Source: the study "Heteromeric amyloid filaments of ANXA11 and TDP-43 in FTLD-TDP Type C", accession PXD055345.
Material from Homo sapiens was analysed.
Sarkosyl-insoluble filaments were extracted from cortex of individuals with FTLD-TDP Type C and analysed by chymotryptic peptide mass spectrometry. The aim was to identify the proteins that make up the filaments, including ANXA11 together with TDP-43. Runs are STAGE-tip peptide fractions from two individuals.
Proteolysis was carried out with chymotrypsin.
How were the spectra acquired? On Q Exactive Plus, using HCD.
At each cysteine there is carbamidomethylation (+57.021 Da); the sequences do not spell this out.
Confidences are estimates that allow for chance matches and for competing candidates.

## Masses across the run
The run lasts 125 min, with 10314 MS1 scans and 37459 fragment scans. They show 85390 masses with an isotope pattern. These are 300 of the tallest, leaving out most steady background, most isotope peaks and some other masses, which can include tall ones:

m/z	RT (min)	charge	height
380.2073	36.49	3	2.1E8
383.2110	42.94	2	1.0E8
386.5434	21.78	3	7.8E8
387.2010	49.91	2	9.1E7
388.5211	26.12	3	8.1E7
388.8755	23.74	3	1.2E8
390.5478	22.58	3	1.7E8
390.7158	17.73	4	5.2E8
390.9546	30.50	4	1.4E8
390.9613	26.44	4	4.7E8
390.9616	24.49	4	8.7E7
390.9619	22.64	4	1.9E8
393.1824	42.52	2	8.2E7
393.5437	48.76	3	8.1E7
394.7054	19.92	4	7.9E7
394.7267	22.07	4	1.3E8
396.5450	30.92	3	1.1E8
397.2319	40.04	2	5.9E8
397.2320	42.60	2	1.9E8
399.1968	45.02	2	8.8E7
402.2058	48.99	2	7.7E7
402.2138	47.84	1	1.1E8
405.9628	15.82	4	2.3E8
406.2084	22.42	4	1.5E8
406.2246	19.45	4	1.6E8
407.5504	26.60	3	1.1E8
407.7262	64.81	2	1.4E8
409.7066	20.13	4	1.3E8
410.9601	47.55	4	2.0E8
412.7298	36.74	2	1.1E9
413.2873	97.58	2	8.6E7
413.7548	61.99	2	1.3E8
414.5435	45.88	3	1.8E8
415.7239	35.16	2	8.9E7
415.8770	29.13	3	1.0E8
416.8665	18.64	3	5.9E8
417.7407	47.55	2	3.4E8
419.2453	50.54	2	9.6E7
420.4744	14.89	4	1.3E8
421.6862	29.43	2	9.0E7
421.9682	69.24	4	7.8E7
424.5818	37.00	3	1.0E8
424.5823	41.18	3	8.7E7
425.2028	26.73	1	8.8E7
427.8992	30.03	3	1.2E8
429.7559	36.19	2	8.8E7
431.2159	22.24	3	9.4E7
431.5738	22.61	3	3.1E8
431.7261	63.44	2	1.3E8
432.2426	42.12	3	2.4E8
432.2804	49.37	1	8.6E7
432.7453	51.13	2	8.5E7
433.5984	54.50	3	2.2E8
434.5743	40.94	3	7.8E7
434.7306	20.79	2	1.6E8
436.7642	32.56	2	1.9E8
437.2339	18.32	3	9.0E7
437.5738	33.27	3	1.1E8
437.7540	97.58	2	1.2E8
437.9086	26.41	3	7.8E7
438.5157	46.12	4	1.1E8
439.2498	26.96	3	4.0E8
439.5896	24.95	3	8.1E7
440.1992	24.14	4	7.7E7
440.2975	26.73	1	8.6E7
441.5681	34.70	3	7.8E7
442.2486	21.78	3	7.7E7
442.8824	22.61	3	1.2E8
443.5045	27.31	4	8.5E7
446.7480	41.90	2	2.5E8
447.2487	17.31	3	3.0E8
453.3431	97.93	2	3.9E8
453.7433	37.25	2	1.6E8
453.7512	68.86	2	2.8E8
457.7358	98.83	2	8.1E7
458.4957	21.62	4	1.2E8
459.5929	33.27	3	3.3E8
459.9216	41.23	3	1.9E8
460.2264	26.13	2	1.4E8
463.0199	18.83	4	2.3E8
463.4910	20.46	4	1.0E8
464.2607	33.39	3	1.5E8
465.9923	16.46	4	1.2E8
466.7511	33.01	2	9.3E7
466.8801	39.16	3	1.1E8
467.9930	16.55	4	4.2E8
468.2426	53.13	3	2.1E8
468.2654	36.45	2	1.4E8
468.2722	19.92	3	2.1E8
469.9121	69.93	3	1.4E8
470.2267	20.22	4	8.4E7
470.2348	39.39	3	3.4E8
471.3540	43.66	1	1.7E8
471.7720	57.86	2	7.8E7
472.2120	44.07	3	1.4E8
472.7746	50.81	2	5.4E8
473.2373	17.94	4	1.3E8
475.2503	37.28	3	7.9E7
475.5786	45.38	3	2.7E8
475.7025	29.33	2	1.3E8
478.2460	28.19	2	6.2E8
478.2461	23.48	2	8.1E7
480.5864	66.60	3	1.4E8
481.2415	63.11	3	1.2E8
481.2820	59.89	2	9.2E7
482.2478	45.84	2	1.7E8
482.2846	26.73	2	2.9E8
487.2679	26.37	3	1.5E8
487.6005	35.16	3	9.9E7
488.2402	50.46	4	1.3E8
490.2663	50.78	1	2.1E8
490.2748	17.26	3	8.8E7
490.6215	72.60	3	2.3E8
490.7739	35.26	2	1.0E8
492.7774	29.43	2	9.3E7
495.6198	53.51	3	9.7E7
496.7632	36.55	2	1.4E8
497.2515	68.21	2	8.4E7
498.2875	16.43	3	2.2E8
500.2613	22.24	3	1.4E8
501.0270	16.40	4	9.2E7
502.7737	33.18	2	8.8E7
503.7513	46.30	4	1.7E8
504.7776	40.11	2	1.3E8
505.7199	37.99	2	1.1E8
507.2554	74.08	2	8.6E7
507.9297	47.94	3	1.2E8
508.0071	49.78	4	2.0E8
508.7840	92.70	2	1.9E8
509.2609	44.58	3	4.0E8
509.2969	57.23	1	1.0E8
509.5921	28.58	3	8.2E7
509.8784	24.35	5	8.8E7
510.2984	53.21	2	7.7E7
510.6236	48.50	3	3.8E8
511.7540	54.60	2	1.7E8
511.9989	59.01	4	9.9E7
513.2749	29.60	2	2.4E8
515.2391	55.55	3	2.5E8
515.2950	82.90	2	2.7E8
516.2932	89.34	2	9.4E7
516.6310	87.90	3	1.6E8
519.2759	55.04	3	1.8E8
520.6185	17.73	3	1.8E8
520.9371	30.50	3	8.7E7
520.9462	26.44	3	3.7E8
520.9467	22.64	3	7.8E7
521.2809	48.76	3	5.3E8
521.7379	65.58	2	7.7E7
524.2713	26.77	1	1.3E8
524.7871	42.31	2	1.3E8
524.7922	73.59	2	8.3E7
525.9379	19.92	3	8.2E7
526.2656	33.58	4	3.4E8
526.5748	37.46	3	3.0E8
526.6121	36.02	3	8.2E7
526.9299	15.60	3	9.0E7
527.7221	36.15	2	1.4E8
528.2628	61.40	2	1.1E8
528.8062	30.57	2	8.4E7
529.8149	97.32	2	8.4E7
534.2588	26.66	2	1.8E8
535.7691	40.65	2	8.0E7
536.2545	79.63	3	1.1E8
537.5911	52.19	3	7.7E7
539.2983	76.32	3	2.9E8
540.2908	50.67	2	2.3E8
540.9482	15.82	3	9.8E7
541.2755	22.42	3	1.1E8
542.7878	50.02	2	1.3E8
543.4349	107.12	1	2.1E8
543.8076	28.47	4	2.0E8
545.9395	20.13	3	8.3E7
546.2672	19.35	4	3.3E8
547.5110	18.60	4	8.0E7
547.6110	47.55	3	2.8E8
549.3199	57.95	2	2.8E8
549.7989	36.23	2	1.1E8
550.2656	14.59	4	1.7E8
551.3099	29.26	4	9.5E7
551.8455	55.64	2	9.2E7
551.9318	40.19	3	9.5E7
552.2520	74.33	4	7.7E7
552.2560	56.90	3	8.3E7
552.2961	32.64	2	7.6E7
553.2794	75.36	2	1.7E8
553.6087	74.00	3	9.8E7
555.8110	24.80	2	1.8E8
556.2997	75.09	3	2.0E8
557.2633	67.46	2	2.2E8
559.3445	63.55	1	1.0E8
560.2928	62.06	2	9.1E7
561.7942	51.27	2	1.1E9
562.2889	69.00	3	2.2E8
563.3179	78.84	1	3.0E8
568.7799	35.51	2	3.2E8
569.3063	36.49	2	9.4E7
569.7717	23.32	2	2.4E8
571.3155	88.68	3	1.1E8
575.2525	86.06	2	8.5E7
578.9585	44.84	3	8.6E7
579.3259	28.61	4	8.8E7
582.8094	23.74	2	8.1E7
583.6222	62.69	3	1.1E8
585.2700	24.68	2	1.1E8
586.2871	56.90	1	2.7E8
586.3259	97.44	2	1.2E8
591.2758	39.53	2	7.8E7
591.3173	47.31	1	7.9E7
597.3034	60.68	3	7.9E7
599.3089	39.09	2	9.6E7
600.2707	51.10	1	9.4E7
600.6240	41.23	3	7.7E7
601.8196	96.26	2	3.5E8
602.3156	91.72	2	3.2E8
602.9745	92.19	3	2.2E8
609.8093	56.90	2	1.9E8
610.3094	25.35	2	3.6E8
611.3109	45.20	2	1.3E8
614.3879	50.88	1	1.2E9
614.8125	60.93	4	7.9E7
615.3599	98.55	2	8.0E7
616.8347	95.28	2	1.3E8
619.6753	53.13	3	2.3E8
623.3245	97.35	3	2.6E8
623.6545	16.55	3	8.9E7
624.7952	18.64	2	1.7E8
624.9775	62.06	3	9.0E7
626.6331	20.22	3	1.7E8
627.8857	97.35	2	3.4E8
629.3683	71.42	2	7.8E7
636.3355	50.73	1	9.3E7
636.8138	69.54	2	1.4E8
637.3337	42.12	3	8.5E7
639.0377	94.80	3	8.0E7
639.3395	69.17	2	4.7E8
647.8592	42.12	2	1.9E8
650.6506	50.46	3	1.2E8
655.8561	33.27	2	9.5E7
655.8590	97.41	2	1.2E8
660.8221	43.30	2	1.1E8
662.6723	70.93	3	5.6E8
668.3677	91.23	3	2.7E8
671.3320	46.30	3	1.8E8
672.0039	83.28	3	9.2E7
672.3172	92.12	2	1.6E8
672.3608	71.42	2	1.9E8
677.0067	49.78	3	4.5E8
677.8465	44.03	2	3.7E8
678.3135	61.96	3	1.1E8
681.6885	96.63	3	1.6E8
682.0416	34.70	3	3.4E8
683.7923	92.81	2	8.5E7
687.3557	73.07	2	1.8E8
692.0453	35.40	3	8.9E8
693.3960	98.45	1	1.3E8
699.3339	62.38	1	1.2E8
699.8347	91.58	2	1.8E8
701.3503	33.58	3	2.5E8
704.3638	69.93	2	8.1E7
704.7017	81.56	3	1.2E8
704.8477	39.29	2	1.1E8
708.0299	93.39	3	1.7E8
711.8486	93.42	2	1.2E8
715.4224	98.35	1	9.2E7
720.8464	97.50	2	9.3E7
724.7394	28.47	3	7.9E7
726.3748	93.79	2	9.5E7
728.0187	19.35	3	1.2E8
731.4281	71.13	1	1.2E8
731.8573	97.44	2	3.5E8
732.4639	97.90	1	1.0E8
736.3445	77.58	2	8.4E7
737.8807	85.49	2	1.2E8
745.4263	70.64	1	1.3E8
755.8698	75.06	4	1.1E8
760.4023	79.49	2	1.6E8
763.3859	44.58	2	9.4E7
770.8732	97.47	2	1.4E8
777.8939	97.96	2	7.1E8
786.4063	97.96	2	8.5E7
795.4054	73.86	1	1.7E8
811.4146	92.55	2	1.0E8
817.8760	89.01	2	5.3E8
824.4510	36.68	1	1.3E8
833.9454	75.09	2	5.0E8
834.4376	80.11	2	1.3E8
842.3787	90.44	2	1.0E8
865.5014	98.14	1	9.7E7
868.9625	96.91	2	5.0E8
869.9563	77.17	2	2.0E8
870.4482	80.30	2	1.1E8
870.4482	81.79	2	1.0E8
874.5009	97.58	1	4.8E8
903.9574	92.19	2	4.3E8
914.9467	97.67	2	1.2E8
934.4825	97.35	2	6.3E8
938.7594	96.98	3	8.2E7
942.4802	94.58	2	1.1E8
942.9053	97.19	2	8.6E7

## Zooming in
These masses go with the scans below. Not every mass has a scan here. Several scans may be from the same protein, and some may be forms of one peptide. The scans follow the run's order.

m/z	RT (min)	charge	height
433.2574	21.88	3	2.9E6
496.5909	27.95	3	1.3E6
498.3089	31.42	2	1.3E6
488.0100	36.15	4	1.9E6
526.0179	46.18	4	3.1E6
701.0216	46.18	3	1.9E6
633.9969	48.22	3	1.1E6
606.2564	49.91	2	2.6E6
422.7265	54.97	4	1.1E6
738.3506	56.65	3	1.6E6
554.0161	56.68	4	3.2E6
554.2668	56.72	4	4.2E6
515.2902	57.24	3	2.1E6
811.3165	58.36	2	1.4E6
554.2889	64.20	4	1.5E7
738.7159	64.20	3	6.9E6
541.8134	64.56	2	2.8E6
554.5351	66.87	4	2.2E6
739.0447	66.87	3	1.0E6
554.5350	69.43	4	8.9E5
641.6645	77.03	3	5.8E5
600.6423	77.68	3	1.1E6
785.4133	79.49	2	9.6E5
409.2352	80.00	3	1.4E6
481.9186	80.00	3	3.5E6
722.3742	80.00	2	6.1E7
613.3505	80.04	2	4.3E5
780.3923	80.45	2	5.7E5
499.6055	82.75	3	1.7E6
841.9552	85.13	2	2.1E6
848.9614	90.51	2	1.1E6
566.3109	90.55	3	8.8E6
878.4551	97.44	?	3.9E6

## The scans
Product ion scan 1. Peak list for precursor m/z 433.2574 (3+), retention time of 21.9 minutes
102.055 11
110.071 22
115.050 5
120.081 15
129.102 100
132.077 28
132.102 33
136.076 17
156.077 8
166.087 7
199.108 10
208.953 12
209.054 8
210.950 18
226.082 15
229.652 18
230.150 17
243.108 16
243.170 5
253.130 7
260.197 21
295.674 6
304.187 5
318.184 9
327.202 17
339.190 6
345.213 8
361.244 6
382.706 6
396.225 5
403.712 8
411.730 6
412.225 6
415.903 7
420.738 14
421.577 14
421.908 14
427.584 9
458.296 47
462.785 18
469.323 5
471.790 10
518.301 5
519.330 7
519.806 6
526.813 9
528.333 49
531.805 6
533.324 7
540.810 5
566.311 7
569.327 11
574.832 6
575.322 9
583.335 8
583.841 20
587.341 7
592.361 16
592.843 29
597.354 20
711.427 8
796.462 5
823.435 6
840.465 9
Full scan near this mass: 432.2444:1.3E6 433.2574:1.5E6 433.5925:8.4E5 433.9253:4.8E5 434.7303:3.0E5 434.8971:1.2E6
Matched peaks:
immonium E 102.055
y1 132.102
internal-PT 199.108
b2-NH3 226.082
y4++ 229.652
internal-TK 230.150
b2 243.108
y2-NH3 243.170
y2 260.197
internal-PTK 327.202
y3 361.244
b7-H2O++ 411.730
b7-NH3++ 412.225
b7++ 420.738
precursor-NH3+++ 427.584
y4 458.296
y8-H2O++ 462.785
internal-LRAK 469.323
y8++ 471.790
y9-H2O++ 519.330
y9++ 528.333
y5-H2O 569.327
b10-H2O++ 574.832
b10-NH3++ 575.322
b5 583.335
b10++ 583.841
y5 587.341
y10++ 592.361
b6 711.427
b7-NH3 823.435
b7 840.465
ID: NQLRAKEPTKL, probability 99%

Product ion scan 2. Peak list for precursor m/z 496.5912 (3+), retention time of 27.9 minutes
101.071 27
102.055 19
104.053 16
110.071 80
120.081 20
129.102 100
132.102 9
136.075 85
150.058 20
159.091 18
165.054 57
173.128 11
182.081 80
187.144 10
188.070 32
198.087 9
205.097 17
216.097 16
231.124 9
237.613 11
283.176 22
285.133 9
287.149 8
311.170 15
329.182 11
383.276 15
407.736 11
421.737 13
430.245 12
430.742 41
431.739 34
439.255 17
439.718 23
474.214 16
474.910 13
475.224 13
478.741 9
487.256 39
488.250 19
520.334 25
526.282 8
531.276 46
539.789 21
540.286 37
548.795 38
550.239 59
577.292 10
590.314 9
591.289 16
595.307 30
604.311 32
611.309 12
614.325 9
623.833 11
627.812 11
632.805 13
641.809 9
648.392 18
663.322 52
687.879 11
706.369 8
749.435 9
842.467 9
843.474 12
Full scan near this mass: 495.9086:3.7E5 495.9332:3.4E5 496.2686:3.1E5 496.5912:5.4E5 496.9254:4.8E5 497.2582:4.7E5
Matched peaks:
immonium Q 101.071
immonium H 110.071
immonium Y 136.075
y1 182.081
b3 383.276
b7-H2O++ 430.245
b7-NH3++ 430.742
b7++ 439.255
b8-NH3++ 488.250
b4 520.334
b9-H2O++ 531.276
b9++ 540.286
b10-H2O++ 595.307
b10++ 604.311
b5 648.392
b6 749.435
ID: RILHQTQDSQVY, probability 99%

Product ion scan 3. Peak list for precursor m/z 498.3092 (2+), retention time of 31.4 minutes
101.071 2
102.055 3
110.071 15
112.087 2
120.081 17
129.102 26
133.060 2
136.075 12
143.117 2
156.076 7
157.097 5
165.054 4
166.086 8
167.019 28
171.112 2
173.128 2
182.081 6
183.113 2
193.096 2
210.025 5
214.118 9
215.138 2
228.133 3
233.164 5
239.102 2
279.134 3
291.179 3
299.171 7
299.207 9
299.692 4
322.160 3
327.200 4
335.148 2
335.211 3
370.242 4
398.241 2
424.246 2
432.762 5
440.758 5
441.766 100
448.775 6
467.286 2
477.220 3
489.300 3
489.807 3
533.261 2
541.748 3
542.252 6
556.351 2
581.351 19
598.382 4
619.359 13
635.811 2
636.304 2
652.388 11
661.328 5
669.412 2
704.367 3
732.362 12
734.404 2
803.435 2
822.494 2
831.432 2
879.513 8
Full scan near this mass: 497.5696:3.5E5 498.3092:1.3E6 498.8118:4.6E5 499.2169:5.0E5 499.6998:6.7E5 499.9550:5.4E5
Matched peaks:
immonium R-NH3 112.087
a2 129.102
b2 157.097
b3 214.118
internal-GGL 228.133
y5-NH3++ 291.179
internal-GGLA 299.171
a4 299.207
y5++ 299.692
b4 327.200
y6++ 335.211
a5 370.242
b5 398.241
b9-NH3++ 424.246
b9++ 432.762
y9++ 448.775
internal-PGRR 467.286
precursor-H2O++ 489.300
y5-NH3 581.351
y5 598.382
y6-NH3 652.388
y6 669.412
y8-NH3 822.494
y9-NH3 879.513
ID: VGGLAPGRRL, probability 99%

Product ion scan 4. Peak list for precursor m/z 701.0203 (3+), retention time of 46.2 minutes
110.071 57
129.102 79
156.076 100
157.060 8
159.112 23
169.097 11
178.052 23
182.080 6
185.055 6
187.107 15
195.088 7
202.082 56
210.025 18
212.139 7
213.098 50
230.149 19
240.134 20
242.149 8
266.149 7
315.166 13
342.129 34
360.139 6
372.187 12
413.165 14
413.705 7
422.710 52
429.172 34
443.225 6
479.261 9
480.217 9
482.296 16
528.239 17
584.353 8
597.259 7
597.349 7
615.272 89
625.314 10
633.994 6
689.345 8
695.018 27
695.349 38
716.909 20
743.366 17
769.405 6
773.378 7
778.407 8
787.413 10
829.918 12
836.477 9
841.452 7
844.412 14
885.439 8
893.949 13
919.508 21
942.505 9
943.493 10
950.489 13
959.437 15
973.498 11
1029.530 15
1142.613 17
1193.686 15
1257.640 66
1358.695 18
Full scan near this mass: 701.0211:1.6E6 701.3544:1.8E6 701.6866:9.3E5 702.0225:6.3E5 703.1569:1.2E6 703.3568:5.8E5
Matched peaks:
immonium H 110.071
y1 156.076
internal-SV-CO 159.112
internal-SV-H2O 169.097
b2-NH3 185.055
internal-SV 187.107
y2-H2O 195.088
b2 202.082
internal-TK-H2O 212.139
y2 213.098
internal-TK 230.149
internal-LQ 242.149
b3 315.166
y7++ 372.187
y8-H2O++ 413.705
y8++ 422.710
y4 429.172
b4 443.225
y5 528.239
y6-H2O 597.259
y6 615.272
y17+++ 633.994
precursor-H2O+++ 695.018
precursor-NH3+++ 695.349
y7 743.366
y14++ 773.378
b14-H2O++ 778.407
b14++ 787.413
y15++ 829.918
b7 841.452
y8 844.412
y16-NH3++ 885.439
y16++ 893.949
b8 942.505
y17++ 950.489
y9 959.437
b18++ 973.498
b9 1029.530
b10 1142.613
b11 1257.640
b12 1358.695
ID: SNLQIRETSLDTKSVSEGH, probability 99%

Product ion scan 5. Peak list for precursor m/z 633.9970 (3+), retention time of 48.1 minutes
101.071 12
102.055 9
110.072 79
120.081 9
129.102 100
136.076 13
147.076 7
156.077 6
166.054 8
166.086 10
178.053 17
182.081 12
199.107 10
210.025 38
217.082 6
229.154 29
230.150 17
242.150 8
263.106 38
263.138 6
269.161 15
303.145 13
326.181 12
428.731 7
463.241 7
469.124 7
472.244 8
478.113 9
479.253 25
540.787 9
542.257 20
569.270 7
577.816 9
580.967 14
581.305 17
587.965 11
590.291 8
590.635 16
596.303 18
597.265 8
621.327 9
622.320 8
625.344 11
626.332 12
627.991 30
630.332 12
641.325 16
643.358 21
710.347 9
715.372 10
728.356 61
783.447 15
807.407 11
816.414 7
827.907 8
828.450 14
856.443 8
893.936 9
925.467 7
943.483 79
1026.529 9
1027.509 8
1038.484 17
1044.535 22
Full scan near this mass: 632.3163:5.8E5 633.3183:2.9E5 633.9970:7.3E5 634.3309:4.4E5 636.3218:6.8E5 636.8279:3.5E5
Matched peaks:
a1 101.071
immonium E 102.055
immonium H 110.072
internal-DT 217.082
internal-TK 230.150
b2 242.150
y2 269.161
y3 326.181
y8++ 428.731
b8-H2O++ 463.241
b8++ 472.244
y9++ 479.253
y5 542.257
b10-H2O++ 577.816
b11-H2O++ 621.327
precursor-H2O+++ 627.991
b11++ 630.332
y6 641.325
y7-H2O 710.347
b6 715.372
y7 728.356
b15-H2O++ 807.407
b15++ 816.414
b7 828.450
y8 856.443
b8-H2O 925.467
b8 943.483
b9-H2O 1026.529
b9-NH3 1027.509
b9 1044.535
ID: QIRETSLDTKSVSEGHL, probability 99%

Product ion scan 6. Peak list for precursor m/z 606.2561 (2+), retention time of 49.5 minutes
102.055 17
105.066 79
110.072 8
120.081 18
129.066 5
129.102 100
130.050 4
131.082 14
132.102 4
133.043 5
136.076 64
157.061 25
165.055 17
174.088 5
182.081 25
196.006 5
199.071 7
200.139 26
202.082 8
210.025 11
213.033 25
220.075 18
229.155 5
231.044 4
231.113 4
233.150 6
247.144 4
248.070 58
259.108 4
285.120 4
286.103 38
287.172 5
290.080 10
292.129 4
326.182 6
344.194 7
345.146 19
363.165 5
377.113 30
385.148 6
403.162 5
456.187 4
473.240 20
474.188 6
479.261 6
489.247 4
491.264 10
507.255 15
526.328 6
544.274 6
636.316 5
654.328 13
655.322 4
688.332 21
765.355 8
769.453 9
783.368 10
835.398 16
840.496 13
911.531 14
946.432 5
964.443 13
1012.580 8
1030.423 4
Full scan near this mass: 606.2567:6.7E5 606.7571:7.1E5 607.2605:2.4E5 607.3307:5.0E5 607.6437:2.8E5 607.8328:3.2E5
Matched peaks:
immonium E 102.055
immonium F 120.081
immonium C(cam) 133.043
immonium Y 136.076
y1 182.081
a2 220.075
b2 248.070
internal-SAK 287.172
internal-FGS 292.129
internal-GSAK 344.194
y2 345.146
internal-FGSA 363.165
b3 377.113
y3 473.240
y4 544.274
y6 688.332
y7 835.398
y8-H2O 946.432
y8 964.443
b9 1030.423
ID: SCEFGSAKYY, probability 99%

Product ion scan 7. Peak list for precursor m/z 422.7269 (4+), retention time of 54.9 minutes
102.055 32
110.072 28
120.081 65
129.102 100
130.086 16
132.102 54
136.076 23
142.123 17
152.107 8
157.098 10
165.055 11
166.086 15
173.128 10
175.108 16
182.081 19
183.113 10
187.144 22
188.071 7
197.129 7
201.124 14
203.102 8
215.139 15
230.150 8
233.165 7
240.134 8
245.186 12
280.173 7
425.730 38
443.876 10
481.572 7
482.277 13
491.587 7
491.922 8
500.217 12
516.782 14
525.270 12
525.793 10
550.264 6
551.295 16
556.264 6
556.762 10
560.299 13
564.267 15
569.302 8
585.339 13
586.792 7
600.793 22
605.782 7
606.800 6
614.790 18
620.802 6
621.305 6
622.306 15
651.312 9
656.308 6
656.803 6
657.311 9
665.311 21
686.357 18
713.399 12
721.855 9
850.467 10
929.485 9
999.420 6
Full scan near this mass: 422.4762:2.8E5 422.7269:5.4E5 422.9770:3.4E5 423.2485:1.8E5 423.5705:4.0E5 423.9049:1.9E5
Matched peaks:
immonium E 102.055
immonium H 110.072
immonium F 120.081
y1 132.102
a2 187.144
b2-H2O 197.129
b2 215.139
y2 245.186
b12+++ 481.572
y12+++ 491.587
y12+++ M+1 491.922
y13+++ 525.270
internal-FDRH 556.264
y10++ 622.306
y11++ 686.357
b12++ 721.855
y7 929.485
ID: LTTKNAEFDRHELL picked at isotope +1, probability 99%

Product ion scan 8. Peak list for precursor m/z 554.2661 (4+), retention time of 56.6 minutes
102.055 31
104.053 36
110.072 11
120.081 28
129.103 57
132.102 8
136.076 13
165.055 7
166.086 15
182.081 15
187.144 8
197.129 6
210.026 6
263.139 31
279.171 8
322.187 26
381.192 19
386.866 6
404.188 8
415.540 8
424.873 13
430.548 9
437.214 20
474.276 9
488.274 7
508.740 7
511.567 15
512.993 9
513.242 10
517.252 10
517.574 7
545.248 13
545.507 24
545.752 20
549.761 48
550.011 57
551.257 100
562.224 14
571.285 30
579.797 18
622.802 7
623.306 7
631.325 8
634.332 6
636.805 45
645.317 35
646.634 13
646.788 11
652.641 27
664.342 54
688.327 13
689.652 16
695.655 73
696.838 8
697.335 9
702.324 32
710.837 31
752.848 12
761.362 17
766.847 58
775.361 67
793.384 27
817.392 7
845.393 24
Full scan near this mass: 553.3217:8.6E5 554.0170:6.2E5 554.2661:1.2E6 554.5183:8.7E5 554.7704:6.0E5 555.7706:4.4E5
Matched peaks:
immonium E 102.055
immonium M 104.053
immonium F 120.081
y1 166.086
y2 322.187
b10+++ 386.866
b11+++ 430.548
y3 437.214
precursor-NH3++++ 549.761
precursor-NH3++++ M+1 550.011
y4 551.257
b10-NH3++ 571.285
b10++ 579.797
b11-NH3++ 636.805
b11++ 645.317
y16+++ 652.641
y5 664.342
y17+++ 695.655
b12-NH3++ 702.324
b12++ 710.837
b13-NH3++ 766.847
b13++ 775.361
y6 793.384
ID: KETRASERAEMMELNDRF picked at isotope +1, probability 99%

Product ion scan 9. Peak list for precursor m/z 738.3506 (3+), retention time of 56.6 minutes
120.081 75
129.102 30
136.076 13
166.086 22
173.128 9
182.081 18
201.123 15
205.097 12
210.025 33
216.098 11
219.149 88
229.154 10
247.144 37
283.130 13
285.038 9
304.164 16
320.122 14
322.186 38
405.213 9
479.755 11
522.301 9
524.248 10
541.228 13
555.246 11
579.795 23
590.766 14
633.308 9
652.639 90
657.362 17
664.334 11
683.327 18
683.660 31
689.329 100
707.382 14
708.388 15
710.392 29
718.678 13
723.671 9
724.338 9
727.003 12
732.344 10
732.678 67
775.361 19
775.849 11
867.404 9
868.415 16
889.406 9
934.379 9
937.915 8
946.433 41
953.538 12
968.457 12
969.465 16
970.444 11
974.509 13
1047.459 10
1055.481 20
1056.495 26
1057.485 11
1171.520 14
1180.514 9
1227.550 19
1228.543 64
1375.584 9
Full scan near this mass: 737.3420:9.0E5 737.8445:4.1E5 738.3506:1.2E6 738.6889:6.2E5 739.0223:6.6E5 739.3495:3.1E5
Matched peaks:
immonium F 120.081
y1 166.086
y2 322.186
b8++ 479.755
b10++ 579.795
y16+++ 652.639
y5 664.334
precursor-H2O+++ 732.344
precursor-NH3+++ 732.678
b13++ 775.361
b16-NH3++ 937.915
b16++ 946.433
ID: KETRASERAEMMELNDRF, probability 90%
Probable co-eluting peptide: VFGDSTCGQRAIY, 2+, precursor 737.34. Ions: y1 182.081, b2 247.144, b3 304.164, y4 522.301, y6 707.382, y8 968.457

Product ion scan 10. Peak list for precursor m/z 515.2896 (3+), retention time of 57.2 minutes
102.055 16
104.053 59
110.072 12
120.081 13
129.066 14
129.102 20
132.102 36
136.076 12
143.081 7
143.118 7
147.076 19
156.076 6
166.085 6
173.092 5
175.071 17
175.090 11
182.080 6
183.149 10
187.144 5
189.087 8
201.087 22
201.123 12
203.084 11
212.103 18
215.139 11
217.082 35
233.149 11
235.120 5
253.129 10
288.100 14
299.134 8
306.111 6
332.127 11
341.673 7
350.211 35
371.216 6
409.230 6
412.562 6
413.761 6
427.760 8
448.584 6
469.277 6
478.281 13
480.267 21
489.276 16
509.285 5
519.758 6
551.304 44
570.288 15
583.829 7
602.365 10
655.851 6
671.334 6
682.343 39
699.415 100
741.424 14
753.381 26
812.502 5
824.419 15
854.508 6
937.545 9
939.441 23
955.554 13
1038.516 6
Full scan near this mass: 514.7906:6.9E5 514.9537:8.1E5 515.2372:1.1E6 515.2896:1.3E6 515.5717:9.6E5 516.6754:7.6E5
Matched peaks:
immonium E 102.055
y1 132.102
y2-H2O 215.139
y2 233.149
b6++ 371.216
b7++ 427.760
b8-H2O++ 469.277
b8++ 478.281
y6-H2O 570.288
b10++ 583.829
b12++ 655.851
y7-H2O 671.334
b6 741.424
b7 854.508
b8-H2O 937.545
b8 955.554
ID: VKRDLELTPNSGTL picked at isotope +1, probability 90%

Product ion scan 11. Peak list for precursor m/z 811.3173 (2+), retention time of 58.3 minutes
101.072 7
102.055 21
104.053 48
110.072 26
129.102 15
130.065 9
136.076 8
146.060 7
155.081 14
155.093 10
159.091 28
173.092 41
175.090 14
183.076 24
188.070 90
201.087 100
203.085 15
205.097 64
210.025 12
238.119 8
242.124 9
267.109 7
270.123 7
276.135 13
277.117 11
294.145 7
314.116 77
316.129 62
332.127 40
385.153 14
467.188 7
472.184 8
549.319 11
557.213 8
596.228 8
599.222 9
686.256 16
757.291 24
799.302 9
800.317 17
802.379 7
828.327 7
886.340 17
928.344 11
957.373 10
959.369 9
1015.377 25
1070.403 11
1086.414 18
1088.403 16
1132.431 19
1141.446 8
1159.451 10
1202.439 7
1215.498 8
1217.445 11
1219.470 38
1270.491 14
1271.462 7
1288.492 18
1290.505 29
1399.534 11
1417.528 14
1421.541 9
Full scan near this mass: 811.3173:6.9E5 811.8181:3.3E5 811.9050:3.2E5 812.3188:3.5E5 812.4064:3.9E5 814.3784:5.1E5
Matched peaks:
a1 102.055
immonium M 104.053
immonium H 110.072
immonium W 159.091
a2 173.092
internal-AM-CO 175.090
b2-H2O 183.076
b2 201.087
internal-AM 203.085
y1 205.097
internal-HE 267.109
b3-H2O 314.116
y2-H2O 316.129
b3 332.127
b4-H2O 385.153
internal-HEAE 467.188
b5-H2O 472.184
y6 800.317
b9 959.369
b10-H2O 1070.403
b10 1088.403
y9 1132.431
b11-H2O 1141.446
b11 1159.451
y10-NH3 1202.439
y10 1219.470
b12-H2O 1270.491
b12-NH3 1271.462
b12 1288.492
y11 1290.505
b13-H2O 1399.534
b13 1417.528
y12 1421.541
ID: EAMASSNMHEAEEW, probability 99%

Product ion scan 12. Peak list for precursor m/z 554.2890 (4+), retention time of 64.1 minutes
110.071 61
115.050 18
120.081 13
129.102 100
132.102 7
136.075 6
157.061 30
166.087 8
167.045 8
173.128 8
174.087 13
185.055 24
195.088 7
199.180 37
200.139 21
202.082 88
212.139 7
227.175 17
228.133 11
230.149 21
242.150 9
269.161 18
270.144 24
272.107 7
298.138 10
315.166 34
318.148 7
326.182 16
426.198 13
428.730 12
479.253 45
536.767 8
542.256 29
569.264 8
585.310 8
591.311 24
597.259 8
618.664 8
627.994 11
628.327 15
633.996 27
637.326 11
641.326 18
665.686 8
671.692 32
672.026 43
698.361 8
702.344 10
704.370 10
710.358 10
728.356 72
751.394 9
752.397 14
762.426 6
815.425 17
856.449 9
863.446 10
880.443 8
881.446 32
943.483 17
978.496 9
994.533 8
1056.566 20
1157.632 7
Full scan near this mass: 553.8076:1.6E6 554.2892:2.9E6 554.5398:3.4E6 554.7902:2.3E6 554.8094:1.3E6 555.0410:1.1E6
Against scan 4, this peptide measures about 113.09 Da heavier. The peaks in common include that scan's b2 and b3. Moved by the same mass: that scan's y1 to 269.161 (y2 here), y2 to 326.182 (y3 here), y4 to 542.256 (y5 here), y5 to 641.326 (y6 here), y6 to 728.356 (y7 here).
Matched peaks:
immonium H 110.071
y1 132.102
a2 174.087
b2-NH3 185.055
internal-GH 195.088
internal-NL-CO 200.139
b2 202.082
internal-TK-H2O 212.139
internal-NL 228.133
internal-TK 230.149
internal-LQ 242.150
y2 269.161
b3-NH3 298.138
b3 315.166
y3 326.182
b4-NH3 426.198
y8++ 428.730
y9++ 479.253
y10++ 536.767
y5 542.256
y16+++ 591.311
y17+++ 633.996
y6 641.326
y18+++ 671.692
y18+++ M+1 672.026
y7 728.356
y8 856.449
ID: SNLQIRETSLDTKSVSEGHL, probability 99%

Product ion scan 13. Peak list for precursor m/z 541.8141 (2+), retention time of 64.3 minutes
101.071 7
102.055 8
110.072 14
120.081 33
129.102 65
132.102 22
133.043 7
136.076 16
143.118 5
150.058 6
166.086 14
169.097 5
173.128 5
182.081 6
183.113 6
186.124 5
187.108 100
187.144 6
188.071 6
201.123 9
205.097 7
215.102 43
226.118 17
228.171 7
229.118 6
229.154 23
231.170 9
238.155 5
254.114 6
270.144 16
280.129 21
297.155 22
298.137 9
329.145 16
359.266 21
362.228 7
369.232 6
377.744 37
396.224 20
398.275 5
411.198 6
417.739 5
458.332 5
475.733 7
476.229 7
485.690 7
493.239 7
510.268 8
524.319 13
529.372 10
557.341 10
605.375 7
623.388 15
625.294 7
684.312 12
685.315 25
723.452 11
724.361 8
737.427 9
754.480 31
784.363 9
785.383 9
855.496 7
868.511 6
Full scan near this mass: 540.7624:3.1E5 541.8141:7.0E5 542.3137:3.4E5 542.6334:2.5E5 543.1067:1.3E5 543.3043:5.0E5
Matched peaks:
immonium Q 101.071
y1 132.102
a2 187.108
b2 215.102
y2 231.170
internal-PQA 297.155
b3 329.145
y3 359.266
y7-NH3++ 369.232
y7++ 377.744
internal-PQAV 396.224
internal-AVKV 398.275
internal-NPQA 411.198
y4 458.332
internal-PQAVK 524.319
y5 529.372
internal-PQAVKV 623.388
b6 625.294
b7 724.361
y7 754.480
ID: DVNPQAVKVL, probability 99%

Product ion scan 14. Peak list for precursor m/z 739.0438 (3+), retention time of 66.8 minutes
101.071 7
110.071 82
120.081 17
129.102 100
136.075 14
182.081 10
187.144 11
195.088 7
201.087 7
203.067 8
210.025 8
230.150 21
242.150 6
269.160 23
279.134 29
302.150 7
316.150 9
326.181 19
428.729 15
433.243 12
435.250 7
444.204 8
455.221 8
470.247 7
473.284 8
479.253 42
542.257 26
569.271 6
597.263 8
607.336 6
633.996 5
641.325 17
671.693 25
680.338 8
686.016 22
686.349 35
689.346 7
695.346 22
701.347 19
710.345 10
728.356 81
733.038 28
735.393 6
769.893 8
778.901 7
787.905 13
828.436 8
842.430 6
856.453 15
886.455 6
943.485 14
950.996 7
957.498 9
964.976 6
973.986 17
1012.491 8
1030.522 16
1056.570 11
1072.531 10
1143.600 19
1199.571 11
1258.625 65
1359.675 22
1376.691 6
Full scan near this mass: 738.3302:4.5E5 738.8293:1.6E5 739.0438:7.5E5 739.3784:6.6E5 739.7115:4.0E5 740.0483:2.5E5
Compared with scan 12, this peptide measures about 0.98 Da heavier. Shared peaks include that scan's y5, y6, y7, y8, y8++, y9++, y17+++ and y18+++. Moved by the same mass: scan 12's b2 to 203.067, b3 to 316.150.
Matched peaks:
immonium Q 101.071
immonium H 110.071
internal-GH 195.088
b2 203.067
internal-TK 230.150
internal-LQ 242.150
y2 269.160
b3 316.150
y3 326.181
y8++ 428.729
b4 444.204
y4 455.221
y9-H2O++ 470.247
y9++ 479.253
y5 542.257
y17+++ 633.996
y6 641.325
y18+++ 671.693
b12++ 680.338
y7-H2O 710.345
y7 728.356
precursor-H2O+++ 733.038
b14-H2O++ 778.901
b14++ 787.905
b15-H2O++ 828.436
b7 842.430
y8 856.453
y16++ 886.455
b8 943.485
y9 957.498
b18-H2O++ 964.976
b18++ 973.986
b9 1030.522
y10 1072.531
b10 1143.600
b11 1258.625
b12 1359.675
ID: SN(+0.98)LQIRETSLDTKSVSEGHL, probability 98%

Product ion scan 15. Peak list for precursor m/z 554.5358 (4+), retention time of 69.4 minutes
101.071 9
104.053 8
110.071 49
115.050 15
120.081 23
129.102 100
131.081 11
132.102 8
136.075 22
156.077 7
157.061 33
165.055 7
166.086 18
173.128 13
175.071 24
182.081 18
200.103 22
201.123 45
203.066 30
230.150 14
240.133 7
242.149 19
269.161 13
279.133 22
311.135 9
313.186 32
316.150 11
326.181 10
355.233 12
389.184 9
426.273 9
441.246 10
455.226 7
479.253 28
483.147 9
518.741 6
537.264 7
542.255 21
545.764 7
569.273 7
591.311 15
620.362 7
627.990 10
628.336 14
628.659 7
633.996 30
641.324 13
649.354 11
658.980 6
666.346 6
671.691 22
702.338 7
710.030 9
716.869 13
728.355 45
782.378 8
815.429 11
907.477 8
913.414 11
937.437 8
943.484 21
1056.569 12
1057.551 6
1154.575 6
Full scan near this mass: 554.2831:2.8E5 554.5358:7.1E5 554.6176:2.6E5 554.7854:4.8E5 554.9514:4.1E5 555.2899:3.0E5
Same neutral mass as scan 14, at another charge, but 3 min later. The peaks in common include that scan's y3, y4, y5, y6, y7, y9++, y17+++ and y18+++.
Matched peaks:
immonium Q 101.071
immonium H 110.071
y1 132.102
a2 175.071
b2 203.066
y2 269.161
b3 316.150
y3 326.181
internal-LQI 355.233
y4 455.226
y9++ 479.253
y5 542.255
y16+++ 591.311
y17+++ 633.996
y6 641.324
y18+++ 671.691
y19+++ 710.030
y7 728.355
b8 943.484
ID: SN(+0.98)LQIRETSLDTKSVSEGHL, probability 98%

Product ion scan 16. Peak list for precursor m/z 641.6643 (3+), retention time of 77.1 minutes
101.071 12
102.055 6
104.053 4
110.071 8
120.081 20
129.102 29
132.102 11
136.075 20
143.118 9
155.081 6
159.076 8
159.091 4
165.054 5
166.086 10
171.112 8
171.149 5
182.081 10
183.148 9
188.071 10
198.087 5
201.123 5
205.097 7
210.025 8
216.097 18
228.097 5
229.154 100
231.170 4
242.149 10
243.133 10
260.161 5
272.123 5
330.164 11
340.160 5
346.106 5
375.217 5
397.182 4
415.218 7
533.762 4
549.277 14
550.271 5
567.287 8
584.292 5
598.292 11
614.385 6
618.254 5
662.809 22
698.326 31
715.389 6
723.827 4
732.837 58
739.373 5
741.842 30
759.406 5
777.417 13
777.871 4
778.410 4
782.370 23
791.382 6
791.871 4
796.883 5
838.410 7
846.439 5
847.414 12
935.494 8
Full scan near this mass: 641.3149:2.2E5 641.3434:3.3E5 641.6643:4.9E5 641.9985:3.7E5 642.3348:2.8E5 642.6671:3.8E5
Matched peaks:
immonium E 102.055
immonium H 110.071
y1 132.102
a2 143.118
internal-AS 159.076
b2 171.112
y2 229.154
b10++ 533.762
b11++ 598.292
b12++ 662.809
b13++ 698.326
b14-H2O++ 732.837
b14++ 741.842
b15-H2O++ 782.370
b15++ 791.382
ID: AVVSRVSDDHEEASVLPL, probability 99%

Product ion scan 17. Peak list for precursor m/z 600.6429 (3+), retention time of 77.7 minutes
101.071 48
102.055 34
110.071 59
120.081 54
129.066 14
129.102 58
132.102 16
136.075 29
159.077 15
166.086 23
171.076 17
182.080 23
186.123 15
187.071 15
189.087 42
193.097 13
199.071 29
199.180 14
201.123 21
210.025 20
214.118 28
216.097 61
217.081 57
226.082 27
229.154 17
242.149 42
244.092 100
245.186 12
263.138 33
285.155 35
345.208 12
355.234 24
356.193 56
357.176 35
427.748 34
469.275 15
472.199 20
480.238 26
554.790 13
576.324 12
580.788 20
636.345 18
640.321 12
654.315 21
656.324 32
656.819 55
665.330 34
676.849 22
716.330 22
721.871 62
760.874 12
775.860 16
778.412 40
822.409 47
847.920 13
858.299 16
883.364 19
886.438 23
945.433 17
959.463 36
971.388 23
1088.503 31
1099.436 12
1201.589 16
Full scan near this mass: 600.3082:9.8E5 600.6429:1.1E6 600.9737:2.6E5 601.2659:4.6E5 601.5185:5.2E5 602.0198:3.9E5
Matched peaks:
immonium Q 101.071
immonium E 102.055
immonium H 110.071
immonium F 120.081
internal-GE-CO 159.077
y1 166.086
internal-GE 187.071
a2 216.097
b2-H2O 226.082
internal-IQ 242.149
b2 244.092
internal-LIQ 355.234
b3 357.176
y8++ 480.238
y5 636.345
y11-H2O++ 656.324
y11-NH3++ 656.819
y11++ 665.330
y12++ 721.871
y13++ 778.412
y7 822.409
y8 959.463
y9 1088.503
y10 1201.589
ID: NELIQIEHGEVRSQF picked at isotope +1, probability 99%

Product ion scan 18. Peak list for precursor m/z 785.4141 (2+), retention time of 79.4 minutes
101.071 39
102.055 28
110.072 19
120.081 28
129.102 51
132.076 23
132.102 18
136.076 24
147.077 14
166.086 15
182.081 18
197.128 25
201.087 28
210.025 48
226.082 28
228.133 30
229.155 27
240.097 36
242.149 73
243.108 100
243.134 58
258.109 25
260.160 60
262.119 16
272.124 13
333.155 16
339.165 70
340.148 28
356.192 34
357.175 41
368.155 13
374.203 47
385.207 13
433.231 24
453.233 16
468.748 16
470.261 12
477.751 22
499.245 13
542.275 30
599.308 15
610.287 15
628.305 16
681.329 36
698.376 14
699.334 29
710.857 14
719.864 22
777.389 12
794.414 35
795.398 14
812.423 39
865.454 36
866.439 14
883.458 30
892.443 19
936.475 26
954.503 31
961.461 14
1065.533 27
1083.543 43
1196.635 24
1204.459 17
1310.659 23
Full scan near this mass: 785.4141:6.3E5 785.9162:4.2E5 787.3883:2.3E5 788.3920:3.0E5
Matched peaks:
immonium Q 101.071
a1 102.055
y1 132.102
internal-AE 201.087
internal-LN 228.133
b2-H2O 240.097
y2-H2O 242.149
internal-QN 243.108
y2-NH3 243.134
b2 258.109
y2 260.160
internal-AAE 272.124
y3-H2O 356.192
y3-NH3 357.175
b3-H2O 368.155
y3 374.203
internal-LAAE 385.207
b8-H2O++ 433.231
b9-H2O++ 468.748
y4-NH3 470.261
b9++ 477.751
b10++ 542.275
y5-NH3 599.308
b5-H2O 610.287
b5 628.305
b6-H2O 681.329
b6 699.334
b13-H2O++ 710.857
b13++ 719.864
b7-H2O 794.414
b7-NH3 795.398
b7 812.423
b8-H2O 865.454
b8-NH3 866.439
b8 883.458
b9-H2O 936.475
b9 954.503
b10-H2O 1065.533
b10 1083.543
b11 1196.635
b12 1310.659
ID: EQQNKALAAELNQL, probability 99%

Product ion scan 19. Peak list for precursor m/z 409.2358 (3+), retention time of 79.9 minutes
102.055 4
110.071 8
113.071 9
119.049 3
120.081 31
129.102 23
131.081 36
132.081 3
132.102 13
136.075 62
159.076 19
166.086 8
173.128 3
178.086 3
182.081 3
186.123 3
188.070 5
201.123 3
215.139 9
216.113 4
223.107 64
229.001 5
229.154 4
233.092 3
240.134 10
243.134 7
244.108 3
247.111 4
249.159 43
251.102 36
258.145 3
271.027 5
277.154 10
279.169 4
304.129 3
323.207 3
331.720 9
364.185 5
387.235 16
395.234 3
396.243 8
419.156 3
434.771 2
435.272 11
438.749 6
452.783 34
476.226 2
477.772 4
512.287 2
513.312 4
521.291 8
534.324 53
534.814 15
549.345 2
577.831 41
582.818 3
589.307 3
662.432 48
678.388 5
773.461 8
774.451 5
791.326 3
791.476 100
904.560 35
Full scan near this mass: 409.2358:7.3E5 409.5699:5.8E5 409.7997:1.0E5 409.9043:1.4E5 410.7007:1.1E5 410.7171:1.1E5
Matched peaks:
immonium E 102.055
immonium F 120.081
a2 131.081
y1 132.102
immonium Y 136.075
b2 159.076
internal-IE-CO 215.139
internal-SY-CO 223.107
internal-SY-H2O 233.092
internal-EK-H2O 240.134
internal-IE 243.134
internal-YI-CO 249.159
internal-SY 251.102
internal-EK 258.145
internal-YI 277.154
y2 279.169
b3-H2O 304.129
y5-NH3++ 323.207
y5++ 331.720
internal-SYI 364.185
y6-H2O++ 387.235
y6++ 396.243
y3 435.272
y7++ 452.783
internal-EKVR 513.312
y9++ 577.831
y5 662.432
y6-H2O 773.461
y6-NH3 774.451
y6 791.476
y7 904.560
ID: ASYIEKVRFL, probability 99%

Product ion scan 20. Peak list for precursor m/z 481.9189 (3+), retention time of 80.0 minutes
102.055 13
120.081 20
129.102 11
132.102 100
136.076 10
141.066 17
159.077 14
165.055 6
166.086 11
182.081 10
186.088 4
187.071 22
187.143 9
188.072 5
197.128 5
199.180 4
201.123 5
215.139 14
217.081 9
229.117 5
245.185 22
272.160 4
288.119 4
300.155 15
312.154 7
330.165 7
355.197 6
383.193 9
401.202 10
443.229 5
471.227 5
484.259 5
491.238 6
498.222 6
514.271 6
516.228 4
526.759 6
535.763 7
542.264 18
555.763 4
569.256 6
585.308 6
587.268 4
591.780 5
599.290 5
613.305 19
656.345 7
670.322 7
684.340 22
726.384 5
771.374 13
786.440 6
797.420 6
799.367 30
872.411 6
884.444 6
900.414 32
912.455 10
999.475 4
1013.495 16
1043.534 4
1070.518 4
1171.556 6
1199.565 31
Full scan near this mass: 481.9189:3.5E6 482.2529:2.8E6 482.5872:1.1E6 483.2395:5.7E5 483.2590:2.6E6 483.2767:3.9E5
Matched peaks:
immonium E 102.055
y1 132.102
a2 159.077
internal-NA 186.088
b2 187.071
internal-LT-CO 187.143
internal-LT-H2O 197.128
internal-DL-CO 201.123
internal-LT 215.139
internal-TD 217.081
internal-DL 229.117
y2 245.185
a3 272.160
internal-TDA 288.119
b3 300.155
internal-DLT-H2O 312.154
internal-DLT 330.165
b4-H2O 383.193
b4 401.202
b9++ 443.229
internal-RNAE 471.227
b10-H2O++ 491.238
b5-H2O 498.222
b5 516.228
b11-H2O++ 526.759
b11++ 535.763
b6-H2O 569.256
b6 587.268
y7 786.440
b10 999.475
y10 1043.534
b11 1070.518
b12 1199.565
ID: ADLTDAAARNAELL, probability 99%

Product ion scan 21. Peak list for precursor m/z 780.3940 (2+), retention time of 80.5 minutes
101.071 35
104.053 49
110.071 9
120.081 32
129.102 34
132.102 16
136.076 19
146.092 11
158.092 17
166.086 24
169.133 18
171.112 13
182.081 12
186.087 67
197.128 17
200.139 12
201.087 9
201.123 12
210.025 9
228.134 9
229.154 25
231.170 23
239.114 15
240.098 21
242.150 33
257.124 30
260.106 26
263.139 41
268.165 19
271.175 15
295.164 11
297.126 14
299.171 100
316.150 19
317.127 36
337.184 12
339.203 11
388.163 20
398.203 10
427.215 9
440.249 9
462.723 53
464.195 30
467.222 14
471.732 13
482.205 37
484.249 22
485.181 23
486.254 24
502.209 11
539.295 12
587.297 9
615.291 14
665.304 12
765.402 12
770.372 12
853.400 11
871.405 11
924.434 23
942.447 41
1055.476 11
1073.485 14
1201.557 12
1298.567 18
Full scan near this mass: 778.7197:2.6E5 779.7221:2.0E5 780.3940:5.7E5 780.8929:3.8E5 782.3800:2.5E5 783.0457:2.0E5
Matched peaks:
immonium Q 101.071
immonium M 104.053
y1 132.102
a2 169.133
b2 197.128
y2 231.170
internal-VAA 242.150
b3 268.165
b4 339.203
internal-MQQ 388.163
b5 440.249
b8 770.372
b9-H2O 853.400
b9 871.405
b10-H2O 924.434
b10 942.447
b11-H2O 1055.476
b11 1073.485
b12 1201.557
ID: PVAATNSETAMQQVL, probability 90%

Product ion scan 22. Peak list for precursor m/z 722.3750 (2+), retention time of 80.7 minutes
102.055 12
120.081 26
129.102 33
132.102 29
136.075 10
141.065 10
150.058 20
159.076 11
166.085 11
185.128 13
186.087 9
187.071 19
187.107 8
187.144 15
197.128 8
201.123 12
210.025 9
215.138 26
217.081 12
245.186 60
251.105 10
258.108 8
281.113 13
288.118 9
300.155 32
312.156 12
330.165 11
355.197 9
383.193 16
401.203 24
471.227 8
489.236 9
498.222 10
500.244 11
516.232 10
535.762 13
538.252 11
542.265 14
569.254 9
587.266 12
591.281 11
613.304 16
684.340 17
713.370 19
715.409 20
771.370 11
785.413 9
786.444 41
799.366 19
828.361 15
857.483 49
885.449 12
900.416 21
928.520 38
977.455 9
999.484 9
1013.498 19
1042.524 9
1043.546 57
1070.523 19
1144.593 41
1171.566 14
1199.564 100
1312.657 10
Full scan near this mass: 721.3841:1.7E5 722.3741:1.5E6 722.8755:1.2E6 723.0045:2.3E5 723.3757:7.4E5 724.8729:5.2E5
The same neutral mass as scan 20, in a different charge state. The peaks in common include that scan's b10, b11, b11++, b12, y1, y2, y7 and y10.
Matched peaks:
immonium E 102.055
y1 132.102
a2 159.076
internal-NA 186.087
b2 187.071
internal-LT-CO 187.144
internal-LT-H2O 197.128
internal-LT 215.138
internal-TD 217.081
y2 245.186
internal-DAA 258.108
internal-TDA 288.118
b3 300.155
internal-DLT-H2O 312.156
internal-DLT 330.165
b4-H2O 383.193
b4 401.203
internal-RNAE 471.227
b5-H2O 498.222
b10++ 500.244
b5 516.232
b11++ 535.762
b6-H2O 569.254
b6 587.266
b12-H2O++ 591.281
precursor-H2O++ 713.370
y6 715.409
y7 786.444
y8 857.483
b9 885.449
y9 928.520
b10 999.484
a11 1042.524
y10 1043.546
b11 1070.523
y11 1144.593
a12 1171.566
b12 1199.564
b13 1312.657
ID: ADLTDAAARNAELL, probability 99%

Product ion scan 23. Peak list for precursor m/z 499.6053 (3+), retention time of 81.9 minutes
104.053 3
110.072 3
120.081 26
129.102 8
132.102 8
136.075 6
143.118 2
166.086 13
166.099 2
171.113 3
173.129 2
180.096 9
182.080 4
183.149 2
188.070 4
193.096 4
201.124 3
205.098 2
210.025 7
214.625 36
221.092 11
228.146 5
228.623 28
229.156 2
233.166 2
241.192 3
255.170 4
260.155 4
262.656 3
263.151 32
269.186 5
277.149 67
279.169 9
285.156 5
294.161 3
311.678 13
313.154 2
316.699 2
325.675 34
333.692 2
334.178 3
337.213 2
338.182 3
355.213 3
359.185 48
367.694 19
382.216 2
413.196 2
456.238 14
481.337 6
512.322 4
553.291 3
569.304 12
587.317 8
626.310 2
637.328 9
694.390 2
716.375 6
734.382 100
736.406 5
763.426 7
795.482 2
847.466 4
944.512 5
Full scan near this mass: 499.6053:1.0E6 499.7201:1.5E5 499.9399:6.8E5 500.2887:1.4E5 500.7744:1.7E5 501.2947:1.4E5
Matched peaks:
immonium M 104.053
immonium F 120.081
y1 166.086
b3++ 180.096
b2 228.146
b4++ 228.623
b5++ 277.149
b6++ 325.675
b3 359.185
y6++ 367.694
b7++ 382.216
b4 456.238
b5 553.291
internal-PTRVD 569.304
y5 637.328
y6-H2O 716.375
y6 734.382
b7 763.426
y7 847.466
y8 944.512
ID: ARMPPPLPTRVDF, probability 99%

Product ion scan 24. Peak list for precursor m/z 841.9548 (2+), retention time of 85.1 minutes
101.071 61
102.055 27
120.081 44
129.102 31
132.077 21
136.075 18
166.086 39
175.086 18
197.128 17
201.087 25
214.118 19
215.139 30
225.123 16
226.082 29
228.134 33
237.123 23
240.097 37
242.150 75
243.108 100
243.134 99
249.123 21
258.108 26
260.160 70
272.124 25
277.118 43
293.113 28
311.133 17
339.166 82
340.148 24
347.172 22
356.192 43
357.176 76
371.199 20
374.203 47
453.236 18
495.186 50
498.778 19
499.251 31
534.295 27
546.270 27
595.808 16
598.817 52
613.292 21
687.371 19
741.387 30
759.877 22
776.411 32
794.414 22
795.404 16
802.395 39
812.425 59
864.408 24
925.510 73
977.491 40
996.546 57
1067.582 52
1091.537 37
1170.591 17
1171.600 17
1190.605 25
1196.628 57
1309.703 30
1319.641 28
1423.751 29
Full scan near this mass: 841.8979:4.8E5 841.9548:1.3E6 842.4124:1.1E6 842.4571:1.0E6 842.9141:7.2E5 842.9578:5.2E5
Relative to scan 18, the neutral mass is about 113.08 Da heavier. Recurring here: scan 18's y2 and y3. Shifted by that mass: scan 18's b5 to 741.387 (b6 here), b6 to 812.425 (b7 here), b7 to 925.510 (b8 here), b8 to 996.546 (b9 here), b9 to 1067.582 (b10 here).
Matched peaks:
immonium Q 101.071
immonium E 102.055
internal-AE 201.087
a2 215.139
b2-H2O 225.123
internal-LN 228.134
internal-EQ-H2O 240.097
y2-H2O 242.150
internal-QN 243.108
b2 243.134
internal-EQ 258.108
y2 260.160
internal-AAE 272.124
y3-H2O 356.192
y3-NH3 357.176
y3 374.203
b9++ 498.778
b4 499.251
b10++ 534.295
b11++ 598.817
b5 613.292
y6 687.371
b6 741.387
b14++ 776.411
b7-H2O 794.414
b7-NH3 795.404
b7 812.425
b8 925.510
b9 996.546
b10 1067.582
b11 1196.628
b12 1309.703
b13 1423.751
ID: LEQQNKALAAELNQL, probability 99%

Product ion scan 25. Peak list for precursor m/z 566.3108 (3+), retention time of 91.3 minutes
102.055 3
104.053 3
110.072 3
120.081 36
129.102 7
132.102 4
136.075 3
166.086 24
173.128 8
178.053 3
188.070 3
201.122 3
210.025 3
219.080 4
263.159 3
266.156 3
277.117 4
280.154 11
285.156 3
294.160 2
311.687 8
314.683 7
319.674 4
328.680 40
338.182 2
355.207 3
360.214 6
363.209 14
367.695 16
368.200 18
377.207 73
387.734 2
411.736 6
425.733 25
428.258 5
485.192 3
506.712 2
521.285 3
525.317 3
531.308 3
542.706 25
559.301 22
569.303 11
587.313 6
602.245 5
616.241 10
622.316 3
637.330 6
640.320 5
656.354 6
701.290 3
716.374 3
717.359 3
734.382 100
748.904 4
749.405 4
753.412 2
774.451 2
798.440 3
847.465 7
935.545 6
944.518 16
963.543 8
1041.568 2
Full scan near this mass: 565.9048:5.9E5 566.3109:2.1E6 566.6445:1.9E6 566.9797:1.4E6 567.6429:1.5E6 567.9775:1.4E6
Relative to scan 23, the neutral mass is about 200.12 Da heavier. The peaks in common include scan 23's y1, y5, y6, y6++, y7 and y8. Moved by the same mass, divided by the ion's charge: scan 23's b2 to 428.258 (b4 here), b3 to 559.301 (b5 here), b3++ to 280.154 (b5++ here), b4 to 656.354 (b6 here), b4++ to 328.680 (b6++ here).
Matched peaks:
immonium M 104.053
immonium F 120.081
y1 166.086
a2 173.128
b2 201.122
b5++ 280.154
b6-H2O++ 319.674
b6++ 328.680
internal-PTR 355.207
y6++ 367.695
b7-H2O++ 368.200
b7++ 377.207
b8++ 425.733
b4 428.258
y9++ 521.285
a5 531.308
b5 559.301
internal-PTRVD 569.303
y5 637.330
b6 656.354
y6-H2O 716.374
y6-NH3 717.359
y6 734.382
y13++ 748.904
y13++ M+1 749.405
b7 753.412
y7 847.465
a9 935.545
y8 944.518
b9 963.543
y9 1041.568
ID: SLARMPPPLPTRVDF, probability 99%

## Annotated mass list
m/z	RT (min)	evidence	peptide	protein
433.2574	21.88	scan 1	NQLRAKEPTKL	GFAP
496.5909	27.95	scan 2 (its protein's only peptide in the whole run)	RILHQTQDSQVY	TBC1D9B (rests on one peptide)
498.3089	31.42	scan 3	VGGLAPGRRL	GFAP
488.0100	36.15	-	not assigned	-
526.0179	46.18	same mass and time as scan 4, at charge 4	SNLQIRETSLDTKSVSEGH	GFAP
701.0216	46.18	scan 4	SNLQIRETSLDTKSVSEGH	GFAP
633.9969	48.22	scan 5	QIRETSLDTKSVSEGHL	GFAP
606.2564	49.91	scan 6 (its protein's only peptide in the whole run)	SCEFGSAKYY	SLC25A3 (rests on one peptide)
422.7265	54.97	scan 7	LTTKNAEFDRHELL picked at isotope +1	MPP2
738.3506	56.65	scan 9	KETRASERAEMMELNDRF	GFAP
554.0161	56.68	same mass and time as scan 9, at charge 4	KETRASERAEMMELNDRF	GFAP
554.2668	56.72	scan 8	KETRASERAEMMELNDRF picked at isotope +1	GFAP
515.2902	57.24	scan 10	VKRDLELTPNSGTL picked at isotope +1	MPP2
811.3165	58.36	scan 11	EAMASSNMHEAEEW	GFAP
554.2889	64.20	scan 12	SNLQIRETSLDTKSVSEGHL	GFAP
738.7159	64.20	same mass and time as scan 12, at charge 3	SNLQIRETSLDTKSVSEGHL	GFAP
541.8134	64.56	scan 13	DVNPQAVKVL	MPP2
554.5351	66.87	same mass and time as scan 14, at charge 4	SN(+0.98)LQIRETSLDTKSVSEGHL	GFAP
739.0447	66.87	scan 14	SN(+0.98)LQIRETSLDTKSVSEGHL	GFAP
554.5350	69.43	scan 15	SN(+0.98)LQIRETSLDTKSVSEGHL	GFAP
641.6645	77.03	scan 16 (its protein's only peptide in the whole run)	AVVSRVSDDHEEASVLPL	PDE8B (rests on one peptide)
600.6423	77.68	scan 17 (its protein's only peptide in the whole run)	NELIQIEHGEVRSQF picked at isotope +1	PDE8B (rests on one peptide)
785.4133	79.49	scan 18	EQQNKALAAELNQL	GFAP
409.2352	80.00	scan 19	ASYIEKVRFL	GFAP
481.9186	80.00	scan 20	ADLTDAAARNAELL	GFAP
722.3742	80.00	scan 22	ADLTDAAARNAELL	GFAP
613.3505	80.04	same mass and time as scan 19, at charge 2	ASYIEKVRFL	GFAP
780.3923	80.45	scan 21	PVAATNSETAMQQVL	MPP2
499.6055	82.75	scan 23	ARMPPPLPTRVDF	GFAP
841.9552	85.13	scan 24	LEQQNKALAAELNQL	GFAP
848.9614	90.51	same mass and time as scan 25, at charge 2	SLARMPPPLPTRVDF	GFAP
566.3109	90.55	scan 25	SLARMPPPLPTRVDF	GFAP
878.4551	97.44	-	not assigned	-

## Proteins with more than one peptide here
- Scans 1, 3, 4, 5, 8, 9, 11, 12, 14, 15, 18, 19, 20, 22, 23, 24 and 25: 13 peptides of Glial fibrillary acidic protein (GFAP, P14136). These scans cover residues 22-31, 38-52, 63-112, 243-256, 262-275 and 385-404 of its 432 residues.
- Scans 7, 10, 13 and 21: 4 peptides of MAGUK p55 subfamily member 2 (MPP2, Q14168). These scans cover residues 2-16, 320-333, 348-361 and 471-480 of its 576 residues.
- Scans 16 and 17: 2 peptides of High affinity cAMP-specific and IBMX-insensitive 3',5'-cyclic phosphodiesterase 8B (PDE8B, O95263). These scans cover residues 212-229 and 249-263 of its 885 residues.